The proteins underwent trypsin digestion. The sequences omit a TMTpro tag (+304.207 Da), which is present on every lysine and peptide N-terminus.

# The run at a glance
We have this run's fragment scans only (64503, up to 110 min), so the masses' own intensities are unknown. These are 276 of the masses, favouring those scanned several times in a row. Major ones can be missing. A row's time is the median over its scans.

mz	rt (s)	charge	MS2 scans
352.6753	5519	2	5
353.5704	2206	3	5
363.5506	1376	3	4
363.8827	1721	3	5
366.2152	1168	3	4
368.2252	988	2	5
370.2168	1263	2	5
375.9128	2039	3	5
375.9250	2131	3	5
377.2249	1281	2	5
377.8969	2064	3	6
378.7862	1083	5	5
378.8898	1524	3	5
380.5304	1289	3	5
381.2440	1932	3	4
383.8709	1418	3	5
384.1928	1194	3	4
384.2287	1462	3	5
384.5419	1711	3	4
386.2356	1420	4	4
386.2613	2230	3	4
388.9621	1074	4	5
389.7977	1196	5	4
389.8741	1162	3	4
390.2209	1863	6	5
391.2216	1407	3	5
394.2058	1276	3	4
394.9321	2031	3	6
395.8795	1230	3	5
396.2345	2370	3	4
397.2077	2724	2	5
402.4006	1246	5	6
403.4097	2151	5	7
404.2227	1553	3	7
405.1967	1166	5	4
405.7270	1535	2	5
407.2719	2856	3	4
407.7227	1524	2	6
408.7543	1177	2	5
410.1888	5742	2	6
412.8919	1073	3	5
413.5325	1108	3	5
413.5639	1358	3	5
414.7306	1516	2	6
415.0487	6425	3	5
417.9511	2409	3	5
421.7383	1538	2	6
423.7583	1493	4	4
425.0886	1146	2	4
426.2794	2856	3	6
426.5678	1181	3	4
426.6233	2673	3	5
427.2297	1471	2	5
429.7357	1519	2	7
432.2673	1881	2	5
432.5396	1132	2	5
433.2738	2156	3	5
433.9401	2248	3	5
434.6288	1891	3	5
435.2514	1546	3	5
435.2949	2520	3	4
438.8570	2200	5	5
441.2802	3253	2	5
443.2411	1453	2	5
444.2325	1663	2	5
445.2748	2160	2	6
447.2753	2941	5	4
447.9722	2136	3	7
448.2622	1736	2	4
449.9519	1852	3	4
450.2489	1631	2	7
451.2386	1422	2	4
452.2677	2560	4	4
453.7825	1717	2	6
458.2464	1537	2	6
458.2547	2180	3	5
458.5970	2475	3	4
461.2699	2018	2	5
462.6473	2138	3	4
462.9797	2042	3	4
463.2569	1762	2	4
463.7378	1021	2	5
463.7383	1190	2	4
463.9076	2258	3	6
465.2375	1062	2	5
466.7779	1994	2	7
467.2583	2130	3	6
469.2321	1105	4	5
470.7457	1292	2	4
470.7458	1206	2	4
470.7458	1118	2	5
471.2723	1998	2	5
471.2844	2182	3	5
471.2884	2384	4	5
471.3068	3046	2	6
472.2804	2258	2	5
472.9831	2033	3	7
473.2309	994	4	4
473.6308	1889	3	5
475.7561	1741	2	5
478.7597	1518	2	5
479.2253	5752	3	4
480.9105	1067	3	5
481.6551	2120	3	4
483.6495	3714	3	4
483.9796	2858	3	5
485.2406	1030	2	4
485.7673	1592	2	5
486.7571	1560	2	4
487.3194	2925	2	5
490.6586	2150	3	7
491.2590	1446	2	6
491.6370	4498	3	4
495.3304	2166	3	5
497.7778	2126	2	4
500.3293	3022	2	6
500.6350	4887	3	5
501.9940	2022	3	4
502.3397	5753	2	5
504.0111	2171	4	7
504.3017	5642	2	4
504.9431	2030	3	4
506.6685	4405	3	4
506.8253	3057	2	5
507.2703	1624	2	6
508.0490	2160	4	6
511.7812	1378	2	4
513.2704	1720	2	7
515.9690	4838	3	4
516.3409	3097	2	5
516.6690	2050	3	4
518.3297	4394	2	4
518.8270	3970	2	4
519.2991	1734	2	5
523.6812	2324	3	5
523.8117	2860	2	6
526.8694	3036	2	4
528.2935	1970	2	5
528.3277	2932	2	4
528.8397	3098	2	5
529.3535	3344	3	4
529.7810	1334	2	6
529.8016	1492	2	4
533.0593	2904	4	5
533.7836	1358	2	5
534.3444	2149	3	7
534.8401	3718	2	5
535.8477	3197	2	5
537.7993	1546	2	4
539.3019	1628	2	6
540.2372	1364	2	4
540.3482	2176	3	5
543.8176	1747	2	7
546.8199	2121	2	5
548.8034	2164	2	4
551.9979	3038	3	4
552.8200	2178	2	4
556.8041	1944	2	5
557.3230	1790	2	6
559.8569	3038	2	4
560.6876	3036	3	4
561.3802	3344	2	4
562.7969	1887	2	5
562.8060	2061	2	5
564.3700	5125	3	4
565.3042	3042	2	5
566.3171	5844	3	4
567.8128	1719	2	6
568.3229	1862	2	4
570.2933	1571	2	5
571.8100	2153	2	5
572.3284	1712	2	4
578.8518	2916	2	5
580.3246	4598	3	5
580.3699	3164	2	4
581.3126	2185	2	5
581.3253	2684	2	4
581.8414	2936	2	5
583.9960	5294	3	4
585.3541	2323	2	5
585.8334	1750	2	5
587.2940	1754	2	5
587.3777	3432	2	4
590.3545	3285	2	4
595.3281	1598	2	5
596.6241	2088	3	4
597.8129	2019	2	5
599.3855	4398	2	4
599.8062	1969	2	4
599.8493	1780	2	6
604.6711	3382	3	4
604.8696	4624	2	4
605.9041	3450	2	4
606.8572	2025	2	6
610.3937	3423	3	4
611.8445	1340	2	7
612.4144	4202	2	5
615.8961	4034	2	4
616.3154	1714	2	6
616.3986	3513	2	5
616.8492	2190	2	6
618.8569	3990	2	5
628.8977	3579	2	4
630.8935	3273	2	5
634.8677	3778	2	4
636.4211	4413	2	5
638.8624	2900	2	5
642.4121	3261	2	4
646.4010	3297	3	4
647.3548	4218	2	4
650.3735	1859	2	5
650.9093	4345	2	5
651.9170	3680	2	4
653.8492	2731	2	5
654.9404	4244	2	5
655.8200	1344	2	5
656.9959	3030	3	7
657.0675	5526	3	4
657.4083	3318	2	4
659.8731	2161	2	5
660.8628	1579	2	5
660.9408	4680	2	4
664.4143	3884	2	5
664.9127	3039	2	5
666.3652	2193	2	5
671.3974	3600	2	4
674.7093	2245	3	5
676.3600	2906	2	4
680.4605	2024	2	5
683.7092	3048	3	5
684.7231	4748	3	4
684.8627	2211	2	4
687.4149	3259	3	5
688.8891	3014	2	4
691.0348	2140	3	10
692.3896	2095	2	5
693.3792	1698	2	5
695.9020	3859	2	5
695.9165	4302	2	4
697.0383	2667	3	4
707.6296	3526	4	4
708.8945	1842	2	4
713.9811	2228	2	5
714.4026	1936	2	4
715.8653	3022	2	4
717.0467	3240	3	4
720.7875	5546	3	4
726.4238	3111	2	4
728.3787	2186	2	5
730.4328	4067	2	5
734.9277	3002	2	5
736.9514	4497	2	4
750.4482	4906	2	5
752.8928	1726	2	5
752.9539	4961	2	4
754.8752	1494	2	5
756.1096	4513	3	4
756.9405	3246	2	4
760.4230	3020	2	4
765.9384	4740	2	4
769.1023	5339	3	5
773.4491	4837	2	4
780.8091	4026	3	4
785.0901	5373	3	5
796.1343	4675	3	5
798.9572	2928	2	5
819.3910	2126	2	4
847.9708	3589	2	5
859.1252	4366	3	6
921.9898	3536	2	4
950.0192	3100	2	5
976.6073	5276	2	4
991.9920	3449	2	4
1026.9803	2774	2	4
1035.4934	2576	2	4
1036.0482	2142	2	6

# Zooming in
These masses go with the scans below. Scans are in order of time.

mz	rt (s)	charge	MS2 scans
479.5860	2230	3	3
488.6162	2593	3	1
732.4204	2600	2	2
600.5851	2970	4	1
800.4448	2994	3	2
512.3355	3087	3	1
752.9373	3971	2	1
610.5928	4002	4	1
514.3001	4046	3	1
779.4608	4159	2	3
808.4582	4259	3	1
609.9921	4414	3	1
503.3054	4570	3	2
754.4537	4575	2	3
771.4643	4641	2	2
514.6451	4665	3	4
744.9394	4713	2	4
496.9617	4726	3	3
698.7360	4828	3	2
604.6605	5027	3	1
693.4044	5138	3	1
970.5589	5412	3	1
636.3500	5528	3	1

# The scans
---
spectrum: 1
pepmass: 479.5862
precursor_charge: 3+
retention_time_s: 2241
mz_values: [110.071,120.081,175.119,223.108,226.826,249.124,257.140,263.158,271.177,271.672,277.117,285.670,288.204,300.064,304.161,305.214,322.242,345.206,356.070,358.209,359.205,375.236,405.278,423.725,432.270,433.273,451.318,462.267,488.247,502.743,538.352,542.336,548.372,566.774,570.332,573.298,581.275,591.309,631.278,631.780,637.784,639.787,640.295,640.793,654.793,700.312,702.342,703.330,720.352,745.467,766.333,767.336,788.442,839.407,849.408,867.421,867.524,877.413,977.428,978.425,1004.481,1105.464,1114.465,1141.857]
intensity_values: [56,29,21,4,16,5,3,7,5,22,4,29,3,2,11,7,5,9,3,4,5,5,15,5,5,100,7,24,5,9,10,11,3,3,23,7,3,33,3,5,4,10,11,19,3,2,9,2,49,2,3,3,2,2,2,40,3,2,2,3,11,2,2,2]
Plausible peptides:
  QHFEESSLR (99%)
Matched peaks: immonium H = 110.071, immonium F = 120.081, y1+ = 175.119, int(FE-CO) = 249.124, y2-NH3+ = 271.177, int(FE) = 277.117, b2++ = 285.670, y2+ = 288.204, intact tag = 305.214, y3-NH3+ = 358.209, b3++ = 359.205, y3+ = 375.236, a1+ = 405.278, b4++ = 423.725, b1+ = 433.273, y4+ = 462.267, b5++ = 488.247, y8++ = 502.743, a2+ = 542.336, b2+ = 570.332, y5-H2O+ = 573.298, y5+ = 591.309, y6-H2O+ = 702.342, y6-NH3+ = 703.330, y6+ = 720.352, y7-H2O+ = 849.408, y7+ = 867.421, y8+ = 1004.481

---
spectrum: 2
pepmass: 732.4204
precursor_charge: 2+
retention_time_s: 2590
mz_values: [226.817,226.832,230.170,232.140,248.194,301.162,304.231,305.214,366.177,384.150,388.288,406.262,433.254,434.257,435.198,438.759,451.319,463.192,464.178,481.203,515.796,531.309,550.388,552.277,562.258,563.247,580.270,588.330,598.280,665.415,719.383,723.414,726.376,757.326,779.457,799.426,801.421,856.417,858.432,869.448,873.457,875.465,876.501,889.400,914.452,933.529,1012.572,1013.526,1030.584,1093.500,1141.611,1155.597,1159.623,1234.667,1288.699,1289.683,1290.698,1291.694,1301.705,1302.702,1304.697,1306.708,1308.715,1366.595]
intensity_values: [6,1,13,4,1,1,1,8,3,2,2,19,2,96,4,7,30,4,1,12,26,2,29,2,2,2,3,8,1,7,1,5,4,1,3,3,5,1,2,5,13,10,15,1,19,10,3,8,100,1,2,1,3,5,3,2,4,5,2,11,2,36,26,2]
Plausible peptides:
  EPGPNDVK (99%)
Matched peaks: intact tag = 305.214, int(PGPN) = 366.177, int(GPND) = 384.150, a1+ = 406.262, b1+ = 434.257, y5++ = 438.759, y1+ = 451.319, int(PGPND) = 481.203, y7++ = 515.796, b2+ = 531.309, y2+ = 550.388, int(PGPNDV) = 580.270, b3+ = 588.330, y3+ = 665.415, p-H2O++ = 723.414, y4+ = 779.457, b5+ = 799.426, y5+ = 876.501, b6+ = 914.452, y6+ = 933.529, y7-H2O+ = 1012.572, b7+ = 1013.526, y7+ = 1030.584

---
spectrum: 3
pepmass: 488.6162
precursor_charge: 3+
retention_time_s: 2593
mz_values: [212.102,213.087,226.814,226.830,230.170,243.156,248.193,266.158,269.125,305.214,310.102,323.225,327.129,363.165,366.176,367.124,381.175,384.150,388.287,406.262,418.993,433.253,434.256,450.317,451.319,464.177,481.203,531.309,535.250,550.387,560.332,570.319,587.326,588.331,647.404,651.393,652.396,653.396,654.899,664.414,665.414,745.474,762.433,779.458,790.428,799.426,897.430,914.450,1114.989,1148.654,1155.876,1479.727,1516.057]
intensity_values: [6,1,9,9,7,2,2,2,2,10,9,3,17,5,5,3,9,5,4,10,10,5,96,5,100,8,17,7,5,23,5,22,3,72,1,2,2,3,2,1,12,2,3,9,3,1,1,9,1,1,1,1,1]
The same neutral mass as scan 2, in a different charge state and at about the same time. The peaks in common include scan 2's b2+, b3+, b5+, b6+, y1+, y2+, y3+ and y4+.
Plausible peptides:
  EPGPNDVK (99%)
Matched peaks: int(PN) = 212.102, int(GPN) = 269.125, intact tag = 305.214, int(PND) = 327.129, int(PGPN) = 366.176, int(GPND) = 384.150, a1+ = 406.262, b1+ = 434.256, y1+ = 451.319, int(PGPND) = 481.203, b2+ = 531.309, y2+ = 550.387, a3+ = 560.332, b3-H2O+ = 570.319, b3+ = 588.331, y3-H2O+ = 647.404, y3+ = 665.414, y4-NH3+ = 762.433, y4+ = 779.458, b5+ = 799.426, b6-NH3+ = 897.430, b6+ = 914.450

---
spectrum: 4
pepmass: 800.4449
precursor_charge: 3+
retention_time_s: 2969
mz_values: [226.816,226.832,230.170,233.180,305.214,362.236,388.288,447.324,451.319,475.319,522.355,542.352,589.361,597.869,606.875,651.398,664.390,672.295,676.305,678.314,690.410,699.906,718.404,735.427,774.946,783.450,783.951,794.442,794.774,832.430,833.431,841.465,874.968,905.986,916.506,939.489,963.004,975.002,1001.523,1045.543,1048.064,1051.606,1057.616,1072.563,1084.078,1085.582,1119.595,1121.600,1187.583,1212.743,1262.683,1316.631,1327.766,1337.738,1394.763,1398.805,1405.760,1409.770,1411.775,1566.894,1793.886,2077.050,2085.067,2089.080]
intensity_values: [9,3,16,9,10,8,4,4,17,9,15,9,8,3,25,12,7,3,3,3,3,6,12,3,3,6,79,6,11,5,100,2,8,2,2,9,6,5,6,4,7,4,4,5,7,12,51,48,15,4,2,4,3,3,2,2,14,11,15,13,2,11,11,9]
Plausible peptides:
  GLNEDPAADEKEAK (99%)
Matched peaks: intact tag = 305.214, b1+ = 362.236, a2+ = 447.324, y1+ = 451.319, b2+ = 475.319, y2+ = 522.355, y4++ = 542.352, b3+ = 589.361, y5-H2O++ = 597.869, y5++ = 606.875, y3+ = 651.398, y6++ = 664.390, a4+ = 690.410, y7++ = 699.906, b4+ = 718.404, y8++ = 735.427, y9-H2O++ = 774.946, y9++ = 783.951, p-H2O+++ = 794.442, p-NH3+++ = 794.774, b5+ = 833.431, y10++ = 841.465, b11++ = 874.968, y11++ = 905.986, int(PAADEK) = 916.506, b12++ = 939.489, y12++ = 963.004, b13++ = 975.002, b7+ = 1001.523, b8+ = 1072.563, b9+ = 1187.583, y5+ = 1212.743, b10+ = 1316.631, y6+ = 1327.766, y7+ = 1398.805, y9+ = 1566.894

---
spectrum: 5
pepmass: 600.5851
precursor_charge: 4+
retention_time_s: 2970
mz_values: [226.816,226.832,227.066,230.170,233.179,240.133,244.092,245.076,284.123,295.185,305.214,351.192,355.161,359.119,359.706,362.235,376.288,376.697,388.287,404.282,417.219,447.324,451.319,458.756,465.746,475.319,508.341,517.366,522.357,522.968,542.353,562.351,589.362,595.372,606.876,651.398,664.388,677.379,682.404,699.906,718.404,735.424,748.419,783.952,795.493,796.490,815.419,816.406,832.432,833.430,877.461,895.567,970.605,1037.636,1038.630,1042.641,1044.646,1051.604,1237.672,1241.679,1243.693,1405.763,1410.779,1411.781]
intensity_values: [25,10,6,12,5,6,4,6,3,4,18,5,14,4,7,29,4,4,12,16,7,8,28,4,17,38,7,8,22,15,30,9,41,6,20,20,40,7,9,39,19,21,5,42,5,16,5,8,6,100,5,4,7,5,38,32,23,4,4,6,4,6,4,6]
Same neutral mass as scan 4, in a different charge state and at about the same time. Shared peaks include scan 4's y2+, y3+, y4++, y5++, y6++, y7++, y8++ and y9++.
Plausible peptides:
  GLNEDPAADEKEAK (99%)
Matched peaks: int(ED-H2O) = 227.066, int(PAA) = 240.133, int(NE) = 244.092, int(ED) = 245.076, int(DPA) = 284.123, intact tag = 305.214, int(DPAA) = 355.161, int(NED) = 359.119, b1+ = 362.235, a2+ = 447.324, y1+ = 451.319, b2+ = 475.319, y2+ = 522.357, y9+++ = 522.968, y4++ = 542.353, int(EK) = 562.351, b3+ = 589.362, y5++ = 606.876, y3+ = 651.398, y6++ = 664.388, int(DEK) = 677.379, y7++ = 699.906, b4+ = 718.404, y8++ = 735.424, int(ADEK) = 748.419, y9++ = 783.952, b5-H2O+ = 815.419, b5-NH3+ = 816.406, b5+ = 833.430

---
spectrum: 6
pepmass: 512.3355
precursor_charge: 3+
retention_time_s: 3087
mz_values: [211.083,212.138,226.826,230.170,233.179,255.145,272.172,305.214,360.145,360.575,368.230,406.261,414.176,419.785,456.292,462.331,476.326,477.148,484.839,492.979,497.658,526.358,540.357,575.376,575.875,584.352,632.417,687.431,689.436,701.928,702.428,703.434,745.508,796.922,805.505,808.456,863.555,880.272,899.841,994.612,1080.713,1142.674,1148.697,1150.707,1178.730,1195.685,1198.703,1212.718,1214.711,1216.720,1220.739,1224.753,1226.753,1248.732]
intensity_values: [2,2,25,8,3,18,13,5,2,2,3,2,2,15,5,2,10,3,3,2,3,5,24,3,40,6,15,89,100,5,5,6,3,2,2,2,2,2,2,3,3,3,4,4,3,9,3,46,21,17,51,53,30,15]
Plausible peptides:
  TKLQALPR (99%)
Matched peaks: y2-NH3+ = 255.145, y2+ = 272.172, intact tag = 305.214, y3-NH3+ = 368.230, b1+ = 406.261, b2++ = 419.785, y4+ = 456.292, b3++ = 476.326, b4++ = 540.357, b5++ = 575.875, y5+ = 584.352, b6++ = 632.417

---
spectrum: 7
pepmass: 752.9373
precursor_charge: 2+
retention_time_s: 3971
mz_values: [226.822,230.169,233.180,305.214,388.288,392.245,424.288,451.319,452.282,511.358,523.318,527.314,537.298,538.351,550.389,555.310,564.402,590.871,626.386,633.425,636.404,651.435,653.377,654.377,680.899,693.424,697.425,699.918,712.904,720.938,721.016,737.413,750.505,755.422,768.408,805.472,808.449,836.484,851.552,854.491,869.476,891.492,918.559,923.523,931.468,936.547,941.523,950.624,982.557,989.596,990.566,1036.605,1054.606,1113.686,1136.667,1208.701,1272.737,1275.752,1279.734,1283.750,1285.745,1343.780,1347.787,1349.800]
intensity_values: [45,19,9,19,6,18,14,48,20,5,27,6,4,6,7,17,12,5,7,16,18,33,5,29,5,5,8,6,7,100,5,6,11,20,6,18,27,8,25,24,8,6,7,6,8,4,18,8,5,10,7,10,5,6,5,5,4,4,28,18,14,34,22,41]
Plausible peptides:
  FAIGDM(+15.99)VK (99%)
Matched peaks: intact tag = 305.214, a1+ = 424.288, y1+ = 451.319, b1+ = 452.282, b2+ = 523.318, y2+ = 550.389, y3-CH4SO+ = 633.425, b3+ = 636.404, b4+ = 693.424, y3+ = 697.425, p-CH4SO++ = 720.938, y5-CH4SO+ = 805.472, b5+ = 808.449, y5+ = 869.476, b6-CH4SO+ = 891.492, y6-CH4SO+ = 918.559, y6+ = 982.557, y7-CH4SO+ = 989.596
Another precursor seems to contribute: SYVTVSLK (2+, m/z 752.96): b2+ = 555.310, y2+ = 564.402, y3+ = 651.435, b3+ = 654.377, y4+ = 750.505, b4+ = 755.422, y5+ = 851.552, b5+ = 854.491, b6+ = 941.523, y6+ = 950.624, b7+ = 1054.606, y7+ = 1113.686

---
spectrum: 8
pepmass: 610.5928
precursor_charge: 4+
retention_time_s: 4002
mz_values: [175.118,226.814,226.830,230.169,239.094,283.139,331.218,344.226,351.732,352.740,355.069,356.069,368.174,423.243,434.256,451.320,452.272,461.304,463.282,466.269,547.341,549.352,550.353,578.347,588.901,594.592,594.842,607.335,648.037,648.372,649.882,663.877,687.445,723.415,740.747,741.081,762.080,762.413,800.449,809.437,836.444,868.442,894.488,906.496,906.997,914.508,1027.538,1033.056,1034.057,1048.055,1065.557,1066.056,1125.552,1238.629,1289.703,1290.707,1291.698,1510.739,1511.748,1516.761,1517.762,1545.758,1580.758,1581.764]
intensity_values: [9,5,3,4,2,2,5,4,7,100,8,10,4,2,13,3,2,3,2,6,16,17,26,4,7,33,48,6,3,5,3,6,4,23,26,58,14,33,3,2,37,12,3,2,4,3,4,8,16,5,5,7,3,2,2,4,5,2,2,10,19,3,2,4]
Plausible peptides:
  EIPMRPGQLFM(+15.99)DPKR (99%)
Matched peaks: y1+ = 175.118, int(PGQ) = 283.139, y3-NH3++ = 344.226, y3++ = 352.740, b1+ = 434.256, b5++ = 466.269, b2+ = 547.341, p-CH4SO++++ = 594.592, p-CH4SO++++ isotope = 594.842, b8++ = 607.335, b9++ = 663.877, y3-NH3+ = 687.445, b12++ = 868.442, b5-NH3+ = 914.508

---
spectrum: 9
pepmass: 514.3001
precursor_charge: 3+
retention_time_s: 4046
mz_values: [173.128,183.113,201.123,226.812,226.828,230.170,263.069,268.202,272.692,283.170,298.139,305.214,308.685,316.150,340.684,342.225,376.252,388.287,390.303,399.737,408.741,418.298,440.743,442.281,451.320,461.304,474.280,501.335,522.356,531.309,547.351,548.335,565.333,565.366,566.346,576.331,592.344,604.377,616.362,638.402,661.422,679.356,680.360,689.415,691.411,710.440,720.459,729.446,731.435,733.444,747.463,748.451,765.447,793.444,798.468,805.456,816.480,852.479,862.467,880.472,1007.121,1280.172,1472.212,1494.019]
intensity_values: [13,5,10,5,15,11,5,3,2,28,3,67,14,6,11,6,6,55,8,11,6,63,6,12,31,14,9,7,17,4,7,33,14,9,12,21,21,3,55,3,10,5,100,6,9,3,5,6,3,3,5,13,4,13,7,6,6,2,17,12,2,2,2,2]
Plausible peptides:
  LM(+15.99)DLSIN(-17.03)K (75%)
Matched peaks: int(SIN(-17.03)) = 298.139, intact tag = 305.214, int(DLS) = 316.150, a1+ = 390.303, b1+ = 418.298, y1+ = 451.320, b2-CH4SO+ = 501.335, y2-NH3+ = 531.309, y2+ = 548.335, b2+ = 565.333, b3-CH4SO+ = 616.362, y3+ = 661.422, b3+ = 680.360, b4-CH4SO+ = 729.446, y4+ = 748.451, a4+ = 765.447, b4+ = 793.444, b5-CH4SO+ = 816.480, a5+ = 852.479, b5-H2O+ = 862.467, b5+ = 880.472

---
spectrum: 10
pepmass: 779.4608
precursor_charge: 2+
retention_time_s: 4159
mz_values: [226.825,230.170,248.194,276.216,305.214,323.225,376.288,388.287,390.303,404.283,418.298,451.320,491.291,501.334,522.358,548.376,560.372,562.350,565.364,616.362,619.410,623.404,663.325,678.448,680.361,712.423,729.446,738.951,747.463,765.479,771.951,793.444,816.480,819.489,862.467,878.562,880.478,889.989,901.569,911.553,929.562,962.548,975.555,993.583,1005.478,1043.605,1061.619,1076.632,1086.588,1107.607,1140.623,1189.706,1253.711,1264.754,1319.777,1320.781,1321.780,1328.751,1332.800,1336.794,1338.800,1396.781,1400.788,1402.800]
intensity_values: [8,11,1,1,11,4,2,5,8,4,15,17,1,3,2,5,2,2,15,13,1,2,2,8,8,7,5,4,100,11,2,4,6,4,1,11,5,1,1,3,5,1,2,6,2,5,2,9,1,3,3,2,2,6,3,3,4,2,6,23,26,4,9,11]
Plausible peptides:
  LM(+15.99)DLSINK (99%)
Matched peaks: intact tag = 305.214, a1+ = 390.303, b1+ = 418.298, y1+ = 451.320, b2-CH4SO+ = 501.334, y2+ = 565.364, b3-CH4SO+ = 616.362, y3+ = 678.448, b3+ = 680.361, b4-CH4SO+ = 729.446, y4-H2O+ = 747.463, y4+ = 765.479, b4+ = 793.444, b5-CH4SO+ = 816.480, b5-H2O+ = 862.467, y5+ = 878.562, b5+ = 880.478, b6-CH4SO+ = 929.562, b6-H2O+ = 975.555, y6+ = 993.583, b7-CH4SO+ = 1043.605, y7-CH4SO+ = 1076.632, b7+ = 1107.607, y7+ = 1140.623

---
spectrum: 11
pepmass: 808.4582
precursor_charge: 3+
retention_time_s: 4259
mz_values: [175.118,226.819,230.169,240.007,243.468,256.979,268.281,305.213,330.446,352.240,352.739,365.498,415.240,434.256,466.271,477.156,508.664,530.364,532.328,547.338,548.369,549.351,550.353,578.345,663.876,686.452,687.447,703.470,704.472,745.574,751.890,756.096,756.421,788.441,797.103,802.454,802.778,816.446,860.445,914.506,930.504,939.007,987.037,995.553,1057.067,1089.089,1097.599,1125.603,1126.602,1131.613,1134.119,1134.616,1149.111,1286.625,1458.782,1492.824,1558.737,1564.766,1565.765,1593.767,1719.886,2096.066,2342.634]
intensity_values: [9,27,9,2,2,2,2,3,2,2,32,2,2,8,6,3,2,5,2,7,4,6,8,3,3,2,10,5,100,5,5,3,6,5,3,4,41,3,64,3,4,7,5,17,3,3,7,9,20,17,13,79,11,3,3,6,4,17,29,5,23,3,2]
Compared with scan 8, this peptide measures about 15.99 Da lighter. Shared peaks include that scan's b1+, b2+, b5++, b9++, y1+ and y3++. Moved by the same mass, divided by the ion's charge: that scan's b12++ to 860.445.
Plausible peptides:
  EIPMRPGQLFMDPKR (90%)
Matched peaks: y1+ = 175.118, intact tag = 305.213, y3++ = 352.739, b1+ = 434.256, b5++ = 466.271, int(PK) = 530.364, b2+ = 547.338, b9++ = 663.876, y3-NH3+ = 687.447, y3+ = 704.472, p-H2O+++ = 802.454, p-NH3+++ = 802.778, y11-NH3++ = 816.446, b12++ = 860.445, b5-NH3+ = 914.506, y13-NH3++ = 930.504, y13++ = 939.007, y14-NH3++ = 987.037, y14++ = 995.553, y6+ = 1097.599, y10+ = 1492.824, b12+ = 1719.886

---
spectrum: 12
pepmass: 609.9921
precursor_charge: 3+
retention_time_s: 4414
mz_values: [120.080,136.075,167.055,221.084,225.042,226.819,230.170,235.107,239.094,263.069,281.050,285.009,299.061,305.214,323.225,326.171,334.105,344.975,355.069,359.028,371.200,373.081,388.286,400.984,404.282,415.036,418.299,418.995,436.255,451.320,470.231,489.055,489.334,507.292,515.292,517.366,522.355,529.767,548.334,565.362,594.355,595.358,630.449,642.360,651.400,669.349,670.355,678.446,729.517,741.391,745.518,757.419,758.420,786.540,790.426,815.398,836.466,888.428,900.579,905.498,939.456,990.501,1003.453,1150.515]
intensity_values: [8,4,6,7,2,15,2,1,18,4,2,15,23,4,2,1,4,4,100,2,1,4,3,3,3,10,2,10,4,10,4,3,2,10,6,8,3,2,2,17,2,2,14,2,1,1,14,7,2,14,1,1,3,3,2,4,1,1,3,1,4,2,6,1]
Plausible peptides:
  MAYAM(+15.99)DFINK (99%)
Matched peaks: immonium F = 120.080, immonium Y = 136.075, intact tag = 305.214, int(AM(+15.99)D) = 334.105, b1+ = 436.255, y1+ = 451.320, b2+ = 507.292, y2-NH3+ = 548.334, y2+ = 565.362, a3+ = 642.360, b3+ = 670.355, y3+ = 678.446, b4+ = 741.391, b5+ = 888.428, b6-CH4SO+ = 939.456, b6+ = 1003.453, b7+ = 1150.515

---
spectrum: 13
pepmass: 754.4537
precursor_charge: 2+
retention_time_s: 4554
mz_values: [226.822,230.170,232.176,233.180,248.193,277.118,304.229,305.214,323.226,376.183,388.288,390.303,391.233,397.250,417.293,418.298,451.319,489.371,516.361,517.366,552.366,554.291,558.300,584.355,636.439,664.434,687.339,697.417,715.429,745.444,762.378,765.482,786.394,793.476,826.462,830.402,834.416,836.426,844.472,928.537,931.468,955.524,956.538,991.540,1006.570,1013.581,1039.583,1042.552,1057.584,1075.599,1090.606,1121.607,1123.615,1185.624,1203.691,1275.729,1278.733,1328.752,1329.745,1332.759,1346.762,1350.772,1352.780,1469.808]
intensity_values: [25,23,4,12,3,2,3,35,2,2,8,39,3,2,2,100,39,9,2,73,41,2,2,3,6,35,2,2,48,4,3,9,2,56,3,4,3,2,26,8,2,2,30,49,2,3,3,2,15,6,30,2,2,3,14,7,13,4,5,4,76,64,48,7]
Plausible peptides:
  LVFEYTK (99%)
Matched peaks: int(FE) = 277.118, intact tag = 305.214, int(VFE) = 376.183, a1+ = 390.303, b1+ = 418.298, y1+ = 451.319, a2+ = 489.371, b2+ = 517.366, y2+ = 552.366, a3+ = 636.439, b3+ = 664.434, y3-H2O+ = 697.417, y3+ = 715.429, p-H2O++ = 745.444, a4+ = 765.482, b4+ = 793.476, y4-H2O+ = 826.462, y4+ = 844.472, b5+ = 956.538, y5+ = 991.540, b6-H2O+ = 1039.583, b6+ = 1057.584, y6+ = 1090.606

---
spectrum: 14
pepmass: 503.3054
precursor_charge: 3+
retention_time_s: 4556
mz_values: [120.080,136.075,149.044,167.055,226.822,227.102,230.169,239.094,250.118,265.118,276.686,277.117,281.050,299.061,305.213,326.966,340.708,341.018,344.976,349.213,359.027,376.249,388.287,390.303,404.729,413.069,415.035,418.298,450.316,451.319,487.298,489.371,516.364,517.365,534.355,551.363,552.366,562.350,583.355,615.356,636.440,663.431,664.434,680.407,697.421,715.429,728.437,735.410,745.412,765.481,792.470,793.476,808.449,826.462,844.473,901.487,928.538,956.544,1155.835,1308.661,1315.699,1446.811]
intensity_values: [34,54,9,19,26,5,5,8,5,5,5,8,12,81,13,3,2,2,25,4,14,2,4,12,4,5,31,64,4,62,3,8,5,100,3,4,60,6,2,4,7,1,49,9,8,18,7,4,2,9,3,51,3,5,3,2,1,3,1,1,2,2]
The same neutral mass as scan 13, in a different charge state and at about the same time. Shared peaks include scan 13's b2+, b3+, b4+, b5+, y1+, y2+, y3+ and y4+.
Plausible peptides:
  LVFEYTK (99%)
Matched peaks: immonium F = 120.080, immonium Y = 136.075, int(YT) = 265.118, y2++ = 276.686, int(FE) = 277.117, intact tag = 305.213, y3-H2O++ = 349.213, a1+ = 390.303, b1+ = 418.298, y1+ = 451.319, a2+ = 489.371, b2+ = 517.365, y2-H2O+ = 534.355, y2+ = 552.366, a3+ = 636.440, b3+ = 664.434, y3-H2O+ = 697.421, y3+ = 715.429, a4+ = 765.481, b4+ = 793.476, y4-H2O+ = 826.462, y4+ = 844.473, a5+ = 928.538, b5+ = 956.544

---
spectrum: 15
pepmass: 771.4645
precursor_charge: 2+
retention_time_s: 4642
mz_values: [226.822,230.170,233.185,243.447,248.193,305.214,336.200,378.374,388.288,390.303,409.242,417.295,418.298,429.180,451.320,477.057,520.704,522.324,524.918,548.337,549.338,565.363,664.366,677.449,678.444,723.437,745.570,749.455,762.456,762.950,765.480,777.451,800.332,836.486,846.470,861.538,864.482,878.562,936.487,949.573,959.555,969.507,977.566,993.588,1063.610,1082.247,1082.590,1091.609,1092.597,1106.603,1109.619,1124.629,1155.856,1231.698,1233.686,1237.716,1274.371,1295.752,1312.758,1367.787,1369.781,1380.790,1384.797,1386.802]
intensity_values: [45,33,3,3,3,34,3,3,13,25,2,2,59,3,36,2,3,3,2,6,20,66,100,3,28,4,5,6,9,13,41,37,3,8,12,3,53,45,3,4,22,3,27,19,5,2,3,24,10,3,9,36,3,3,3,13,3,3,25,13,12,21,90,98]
Against scan 10, this peptide measures about 15.99 Da lighter. The peaks in common include that scan's b1+, y1+, y2+, y3+, y4+, y5+ and y6+. Moved by the same mass: that scan's b3+ to 664.366, b4+ to 777.451, b5+ to 864.482, b7+ to 1091.609, y7+ to 1124.629.
Plausible peptides:
  LMDLSINK (99%)
Matched peaks: intact tag = 305.214, a1+ = 390.303, b1+ = 418.298, y1+ = 451.320, y2-NH3+ = 548.337, b2+ = 549.338, y2+ = 565.363, b3+ = 664.366, y3+ = 678.444, a4+ = 749.455, p-H2O++ = 762.456, p-NH3++ = 762.950, y4+ = 765.480, b4+ = 777.451, a5+ = 836.486, b5-H2O+ = 846.470, y5-NH3+ = 861.538, b5+ = 864.482, y5+ = 878.562, a6+ = 949.573, b6-H2O+ = 959.555, b6+ = 977.566, y6+ = 993.588, a7+ = 1063.610, b7+ = 1091.609, y7+ = 1124.629

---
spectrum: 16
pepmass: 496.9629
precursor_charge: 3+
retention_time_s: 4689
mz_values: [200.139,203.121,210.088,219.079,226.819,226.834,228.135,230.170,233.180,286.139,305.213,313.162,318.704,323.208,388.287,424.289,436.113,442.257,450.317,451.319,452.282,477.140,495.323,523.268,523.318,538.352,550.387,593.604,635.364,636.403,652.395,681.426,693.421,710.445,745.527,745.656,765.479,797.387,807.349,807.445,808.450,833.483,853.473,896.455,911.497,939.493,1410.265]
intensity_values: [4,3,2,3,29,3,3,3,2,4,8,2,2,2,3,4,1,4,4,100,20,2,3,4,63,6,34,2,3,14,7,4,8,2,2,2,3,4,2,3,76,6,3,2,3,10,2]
Against scan 7, the neutral mass is about 15.99 Da lighter. The peaks in common include scan 7's b1+, b2+, b3+, b4+, b5+, y1+ and y2+. Moved by the same mass: that scan's y3+ to 681.426, y5+ to 853.473.
Plausible peptides:
  FAIGDMVK (99%)
Matched peaks: int(IGD) = 286.139, intact tag = 305.213, a1+ = 424.289, y1+ = 451.319, b1+ = 452.282, a2+ = 495.323, b2+ = 523.318, y2+ = 550.387, b3+ = 636.403, y3+ = 681.426, b4+ = 693.421, b5+ = 808.450, y5+ = 853.473, a6+ = 911.497, b6+ = 939.493

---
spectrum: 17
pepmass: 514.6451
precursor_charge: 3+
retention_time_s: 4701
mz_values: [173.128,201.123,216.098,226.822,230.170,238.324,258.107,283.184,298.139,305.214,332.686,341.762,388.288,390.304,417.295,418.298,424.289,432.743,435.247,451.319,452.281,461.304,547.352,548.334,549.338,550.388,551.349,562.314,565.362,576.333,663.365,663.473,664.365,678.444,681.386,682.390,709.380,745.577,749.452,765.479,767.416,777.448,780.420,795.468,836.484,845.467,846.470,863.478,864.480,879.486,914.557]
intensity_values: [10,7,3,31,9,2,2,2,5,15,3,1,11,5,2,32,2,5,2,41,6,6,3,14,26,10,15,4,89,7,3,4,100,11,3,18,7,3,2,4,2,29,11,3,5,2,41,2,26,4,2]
The same neutral mass as scan 15, at another charge. Shared peaks include scan 15's b2+, b3+, b4+, b5+, y1+, y2+, y3+ and y4+.
Plausible peptides:
  LMDLSINK (99%)
Matched peaks: int(LS-CO) = 173.128, int(LS) = 201.123, y2++ = 283.184, intact tag = 305.214, a1+ = 390.304, b1+ = 418.298, y1+ = 451.319, y2-H2O+ = 547.352, y2-NH3+ = 548.334, b2+ = 549.338, y2+ = 565.362, b3+ = 664.365, y3+ = 678.444, a4+ = 749.452, y4+ = 765.479, b4+ = 777.448, a5+ = 836.484, b5-H2O+ = 846.470, b5+ = 864.480

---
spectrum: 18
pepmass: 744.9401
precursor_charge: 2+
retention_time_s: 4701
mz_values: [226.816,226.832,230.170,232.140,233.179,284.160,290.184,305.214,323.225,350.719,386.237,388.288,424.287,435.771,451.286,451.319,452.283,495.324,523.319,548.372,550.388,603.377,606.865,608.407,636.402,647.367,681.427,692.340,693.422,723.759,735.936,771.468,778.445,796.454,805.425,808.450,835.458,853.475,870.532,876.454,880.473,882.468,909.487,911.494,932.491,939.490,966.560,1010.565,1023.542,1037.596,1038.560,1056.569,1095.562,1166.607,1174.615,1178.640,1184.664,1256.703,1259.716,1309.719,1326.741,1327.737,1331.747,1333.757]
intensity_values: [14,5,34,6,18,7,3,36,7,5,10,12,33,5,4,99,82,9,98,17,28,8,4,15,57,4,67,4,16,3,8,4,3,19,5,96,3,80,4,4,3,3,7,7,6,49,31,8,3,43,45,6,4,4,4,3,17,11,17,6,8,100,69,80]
Same neutral mass as scan 16, at another charge and at about the same time. The peaks in common include that scan's b3+, b4+, b5+, b6+, y1+, y2+, y3+ and y5+.
Plausible peptides:
  FAIGDMVK (99%)
Matched peaks: intact tag = 305.214, a1+ = 424.287, y1+ = 451.319, b1+ = 452.283, a2+ = 495.324, b2+ = 523.319, y2+ = 550.388, a3+ = 608.407, b3+ = 636.402, y3+ = 681.427, b4+ = 693.422, p-H2O++ = 735.936, y4-H2O+ = 778.445, y4+ = 796.454, b5+ = 808.450, y5-H2O+ = 835.458, y5+ = 853.475, a6+ = 911.494, b6+ = 939.490, y6+ = 966.560, a7+ = 1010.565, y7+ = 1037.596, b7+ = 1038.560

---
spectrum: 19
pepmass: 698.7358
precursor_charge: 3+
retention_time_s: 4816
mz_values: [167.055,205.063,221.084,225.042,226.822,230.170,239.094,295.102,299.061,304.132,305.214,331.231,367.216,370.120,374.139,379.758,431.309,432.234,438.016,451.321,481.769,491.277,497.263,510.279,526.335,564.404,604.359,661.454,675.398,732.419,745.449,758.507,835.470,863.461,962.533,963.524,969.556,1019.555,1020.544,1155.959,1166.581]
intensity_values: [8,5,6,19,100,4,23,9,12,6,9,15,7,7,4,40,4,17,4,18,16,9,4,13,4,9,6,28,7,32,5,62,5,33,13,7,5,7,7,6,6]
Plausible peptides:
  GEIAGMVGM(+15.99)VAPPLK (99%)
Matched peaks: int(GM(+15.99)) = 205.063, int(VGM(+15.99)) = 304.132, intact tag = 305.214, y3++ = 331.231, y4++ = 379.758, y1+ = 451.321, b2+ = 491.277, y2+ = 564.404, b3+ = 604.359, y3+ = 661.454, b4+ = 675.398, b5+ = 732.419, y4+ = 758.507, a6+ = 835.470, b6+ = 863.461, b7+ = 962.533, b8+ = 1019.555, b9+ = 1166.581

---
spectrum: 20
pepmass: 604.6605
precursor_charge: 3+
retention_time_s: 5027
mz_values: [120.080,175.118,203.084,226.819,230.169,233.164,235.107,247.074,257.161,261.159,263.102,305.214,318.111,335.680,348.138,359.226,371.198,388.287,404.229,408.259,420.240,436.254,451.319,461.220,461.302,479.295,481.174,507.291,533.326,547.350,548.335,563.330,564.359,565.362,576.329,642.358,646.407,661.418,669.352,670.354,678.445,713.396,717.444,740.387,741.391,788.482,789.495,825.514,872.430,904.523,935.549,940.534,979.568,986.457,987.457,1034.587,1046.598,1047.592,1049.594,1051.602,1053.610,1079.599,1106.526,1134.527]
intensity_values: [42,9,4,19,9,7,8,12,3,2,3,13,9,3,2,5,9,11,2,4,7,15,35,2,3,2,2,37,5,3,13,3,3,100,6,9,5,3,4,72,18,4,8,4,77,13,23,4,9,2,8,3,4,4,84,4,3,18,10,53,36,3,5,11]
Relative to scan 12, this peptide measures about 15.99 Da lighter. The peaks in common include scan 12's b1+, b2+, b3+, b4+, y1+, y2+ and y3+. Shifted by that mass: that scan's b5+ to 872.430, b6+ to 987.457, b7+ to 1134.527.
Plausible peptides:
  MAYAMDFINK (99%)
Matched peaks: immonium F = 120.080, int(AM) = 203.084, int(FI-CO) = 233.164, int(AY) = 235.107, int(MD) = 247.074, int(FI) = 261.159, int(DF) = 263.102, intact tag = 305.214, int(AMD) = 318.111, a1+ = 408.259, b1+ = 436.254, y1+ = 451.319, a2+ = 479.295, int(YAMD) = 481.174, b2+ = 507.291, y2-H2O+ = 547.350, y2-NH3+ = 548.335, y2+ = 565.362, a3+ = 642.358, y3-NH3+ = 661.418, b3+ = 670.354, y3+ = 678.445, a4+ = 713.396, b4+ = 741.391, y4+ = 825.514, b5+ = 872.430, y5+ = 940.534, b6+ = 987.457, a7+ = 1106.526, b7+ = 1134.527
Another precursor seems to contribute: DIIAAFVR (2+, m/z 604.87): y1+ = 175.118, b2+ = 533.326, y5+ = 563.330, b3+ = 646.407, b4+ = 717.444, b5+ = 788.482, y7+ = 789.495, b6+ = 935.549

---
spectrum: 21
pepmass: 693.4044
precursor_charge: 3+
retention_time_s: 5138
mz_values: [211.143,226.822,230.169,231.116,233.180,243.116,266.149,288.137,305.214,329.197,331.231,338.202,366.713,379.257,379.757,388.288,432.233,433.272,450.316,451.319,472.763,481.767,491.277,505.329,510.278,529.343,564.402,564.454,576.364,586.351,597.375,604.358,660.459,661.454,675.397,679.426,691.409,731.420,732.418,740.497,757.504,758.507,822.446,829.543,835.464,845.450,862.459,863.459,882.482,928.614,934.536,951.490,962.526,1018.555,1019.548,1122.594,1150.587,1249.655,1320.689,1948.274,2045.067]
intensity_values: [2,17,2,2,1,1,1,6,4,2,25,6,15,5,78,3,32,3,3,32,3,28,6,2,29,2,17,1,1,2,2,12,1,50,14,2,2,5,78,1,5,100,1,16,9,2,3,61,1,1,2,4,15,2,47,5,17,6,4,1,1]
Against scan 19, this peptide measures about 15.99 Da lighter. Recurring here: scan 19's b7+, b8+, y1+, y2+, y3+, y3++, y4+ and y4++. Moved by the same mass: that scan's b9+ to 1150.587.
Plausible peptides:
  GEIAGMVGMVAPPLK (99%)
Matched peaks: int(PL) = 211.143, int(MV) = 231.116, int(APP) = 266.149, int(GMV) = 288.137, intact tag = 305.214, y3++ = 331.231, y4++ = 379.757, y1+ = 451.319, b2+ = 491.277, y2+ = 564.402, a3+ = 576.364, b3-H2O+ = 586.351, b3+ = 604.358, y3+ = 661.454, b4+ = 675.397, b5+ = 732.418, y4-H2O+ = 740.497, y4+ = 758.507, y5+ = 829.543, a6+ = 835.464, b6-H2O+ = 845.450, b6+ = 863.459, y6+ = 928.614, a7+ = 934.536, b7+ = 962.526, b8+ = 1019.548, a9+ = 1122.594, b9+ = 1150.587, b10+ = 1249.655, b11+ = 1320.689

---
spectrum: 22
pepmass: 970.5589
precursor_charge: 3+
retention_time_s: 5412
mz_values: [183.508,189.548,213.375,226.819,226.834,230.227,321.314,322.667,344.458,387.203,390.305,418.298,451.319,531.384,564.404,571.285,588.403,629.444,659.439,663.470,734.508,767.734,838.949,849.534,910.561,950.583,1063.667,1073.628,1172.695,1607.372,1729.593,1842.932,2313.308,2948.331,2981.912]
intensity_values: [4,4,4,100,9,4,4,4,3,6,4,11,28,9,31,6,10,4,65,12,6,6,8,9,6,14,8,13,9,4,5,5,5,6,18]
Plausible peptides:
  LIGAPPGYVGFDQGGLLTDAVIK (99%)
Matched peaks: a1+ = 390.305, b1+ = 418.298, y1+ = 451.319, b2+ = 531.384, y2+ = 564.404, int(PPGYVG) = 571.285, b3+ = 588.403, b4+ = 659.439, y3+ = 663.470, y4+ = 734.508, y5+ = 849.534, b7+ = 910.561, y6+ = 950.583, y7+ = 1063.667, b8+ = 1073.628, b9+ = 1172.695

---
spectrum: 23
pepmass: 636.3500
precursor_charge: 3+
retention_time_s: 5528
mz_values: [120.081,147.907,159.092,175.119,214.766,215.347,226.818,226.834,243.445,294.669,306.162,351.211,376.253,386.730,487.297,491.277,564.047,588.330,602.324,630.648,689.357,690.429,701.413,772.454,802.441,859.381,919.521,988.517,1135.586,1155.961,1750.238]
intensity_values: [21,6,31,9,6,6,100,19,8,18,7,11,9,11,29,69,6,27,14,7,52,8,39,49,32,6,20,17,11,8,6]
Plausible peptides:
  ADPLAFWLSDQLAR (99%)
Matched peaks: immonium F = 120.081, immonium W = 159.092, y1+ = 175.119, b1+ = 376.253, y4+ = 487.297, b2+ = 491.277, b3+ = 588.330, y5+ = 602.324, y6+ = 689.357, b4+ = 701.413, b5+ = 772.454, y7+ = 802.441, b6+ = 919.521, y8+ = 988.517, y9+ = 1135.586

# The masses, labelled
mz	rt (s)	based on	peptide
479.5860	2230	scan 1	QHFEESSLR
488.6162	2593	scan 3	EPGPNDVK
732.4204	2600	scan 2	EPGPNDVK
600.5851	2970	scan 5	GLNEDPAADEKEAK
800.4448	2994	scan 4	GLNEDPAADEKEAK
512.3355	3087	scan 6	TKLQALPR
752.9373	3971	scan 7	FAIGDM(+15.99)VK
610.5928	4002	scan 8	EIPMRPGQLFM(+15.99)DPKR
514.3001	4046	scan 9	LM(+15.99)DLSIN(-17.03)K (uncertain)
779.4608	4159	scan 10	LM(+15.99)DLSINK
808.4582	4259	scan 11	EIPMRPGQLFMDPKR
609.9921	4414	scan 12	MAYAM(+15.99)DFINK
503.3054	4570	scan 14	LVFEYTK
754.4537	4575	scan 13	LVFEYTK
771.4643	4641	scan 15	LMDLSINK
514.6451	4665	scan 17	LMDLSINK
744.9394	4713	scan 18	FAIGDMVK
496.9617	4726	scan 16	FAIGDMVK
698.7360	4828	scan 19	GEIAGMVGM(+15.99)VAPPLK
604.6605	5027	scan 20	MAYAMDFINK
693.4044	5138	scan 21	GEIAGMVGMVAPPLK
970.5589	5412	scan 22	LIGAPPGYVGFDQGGLLTDAVIK
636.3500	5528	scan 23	ADPLAFWLSDQLAR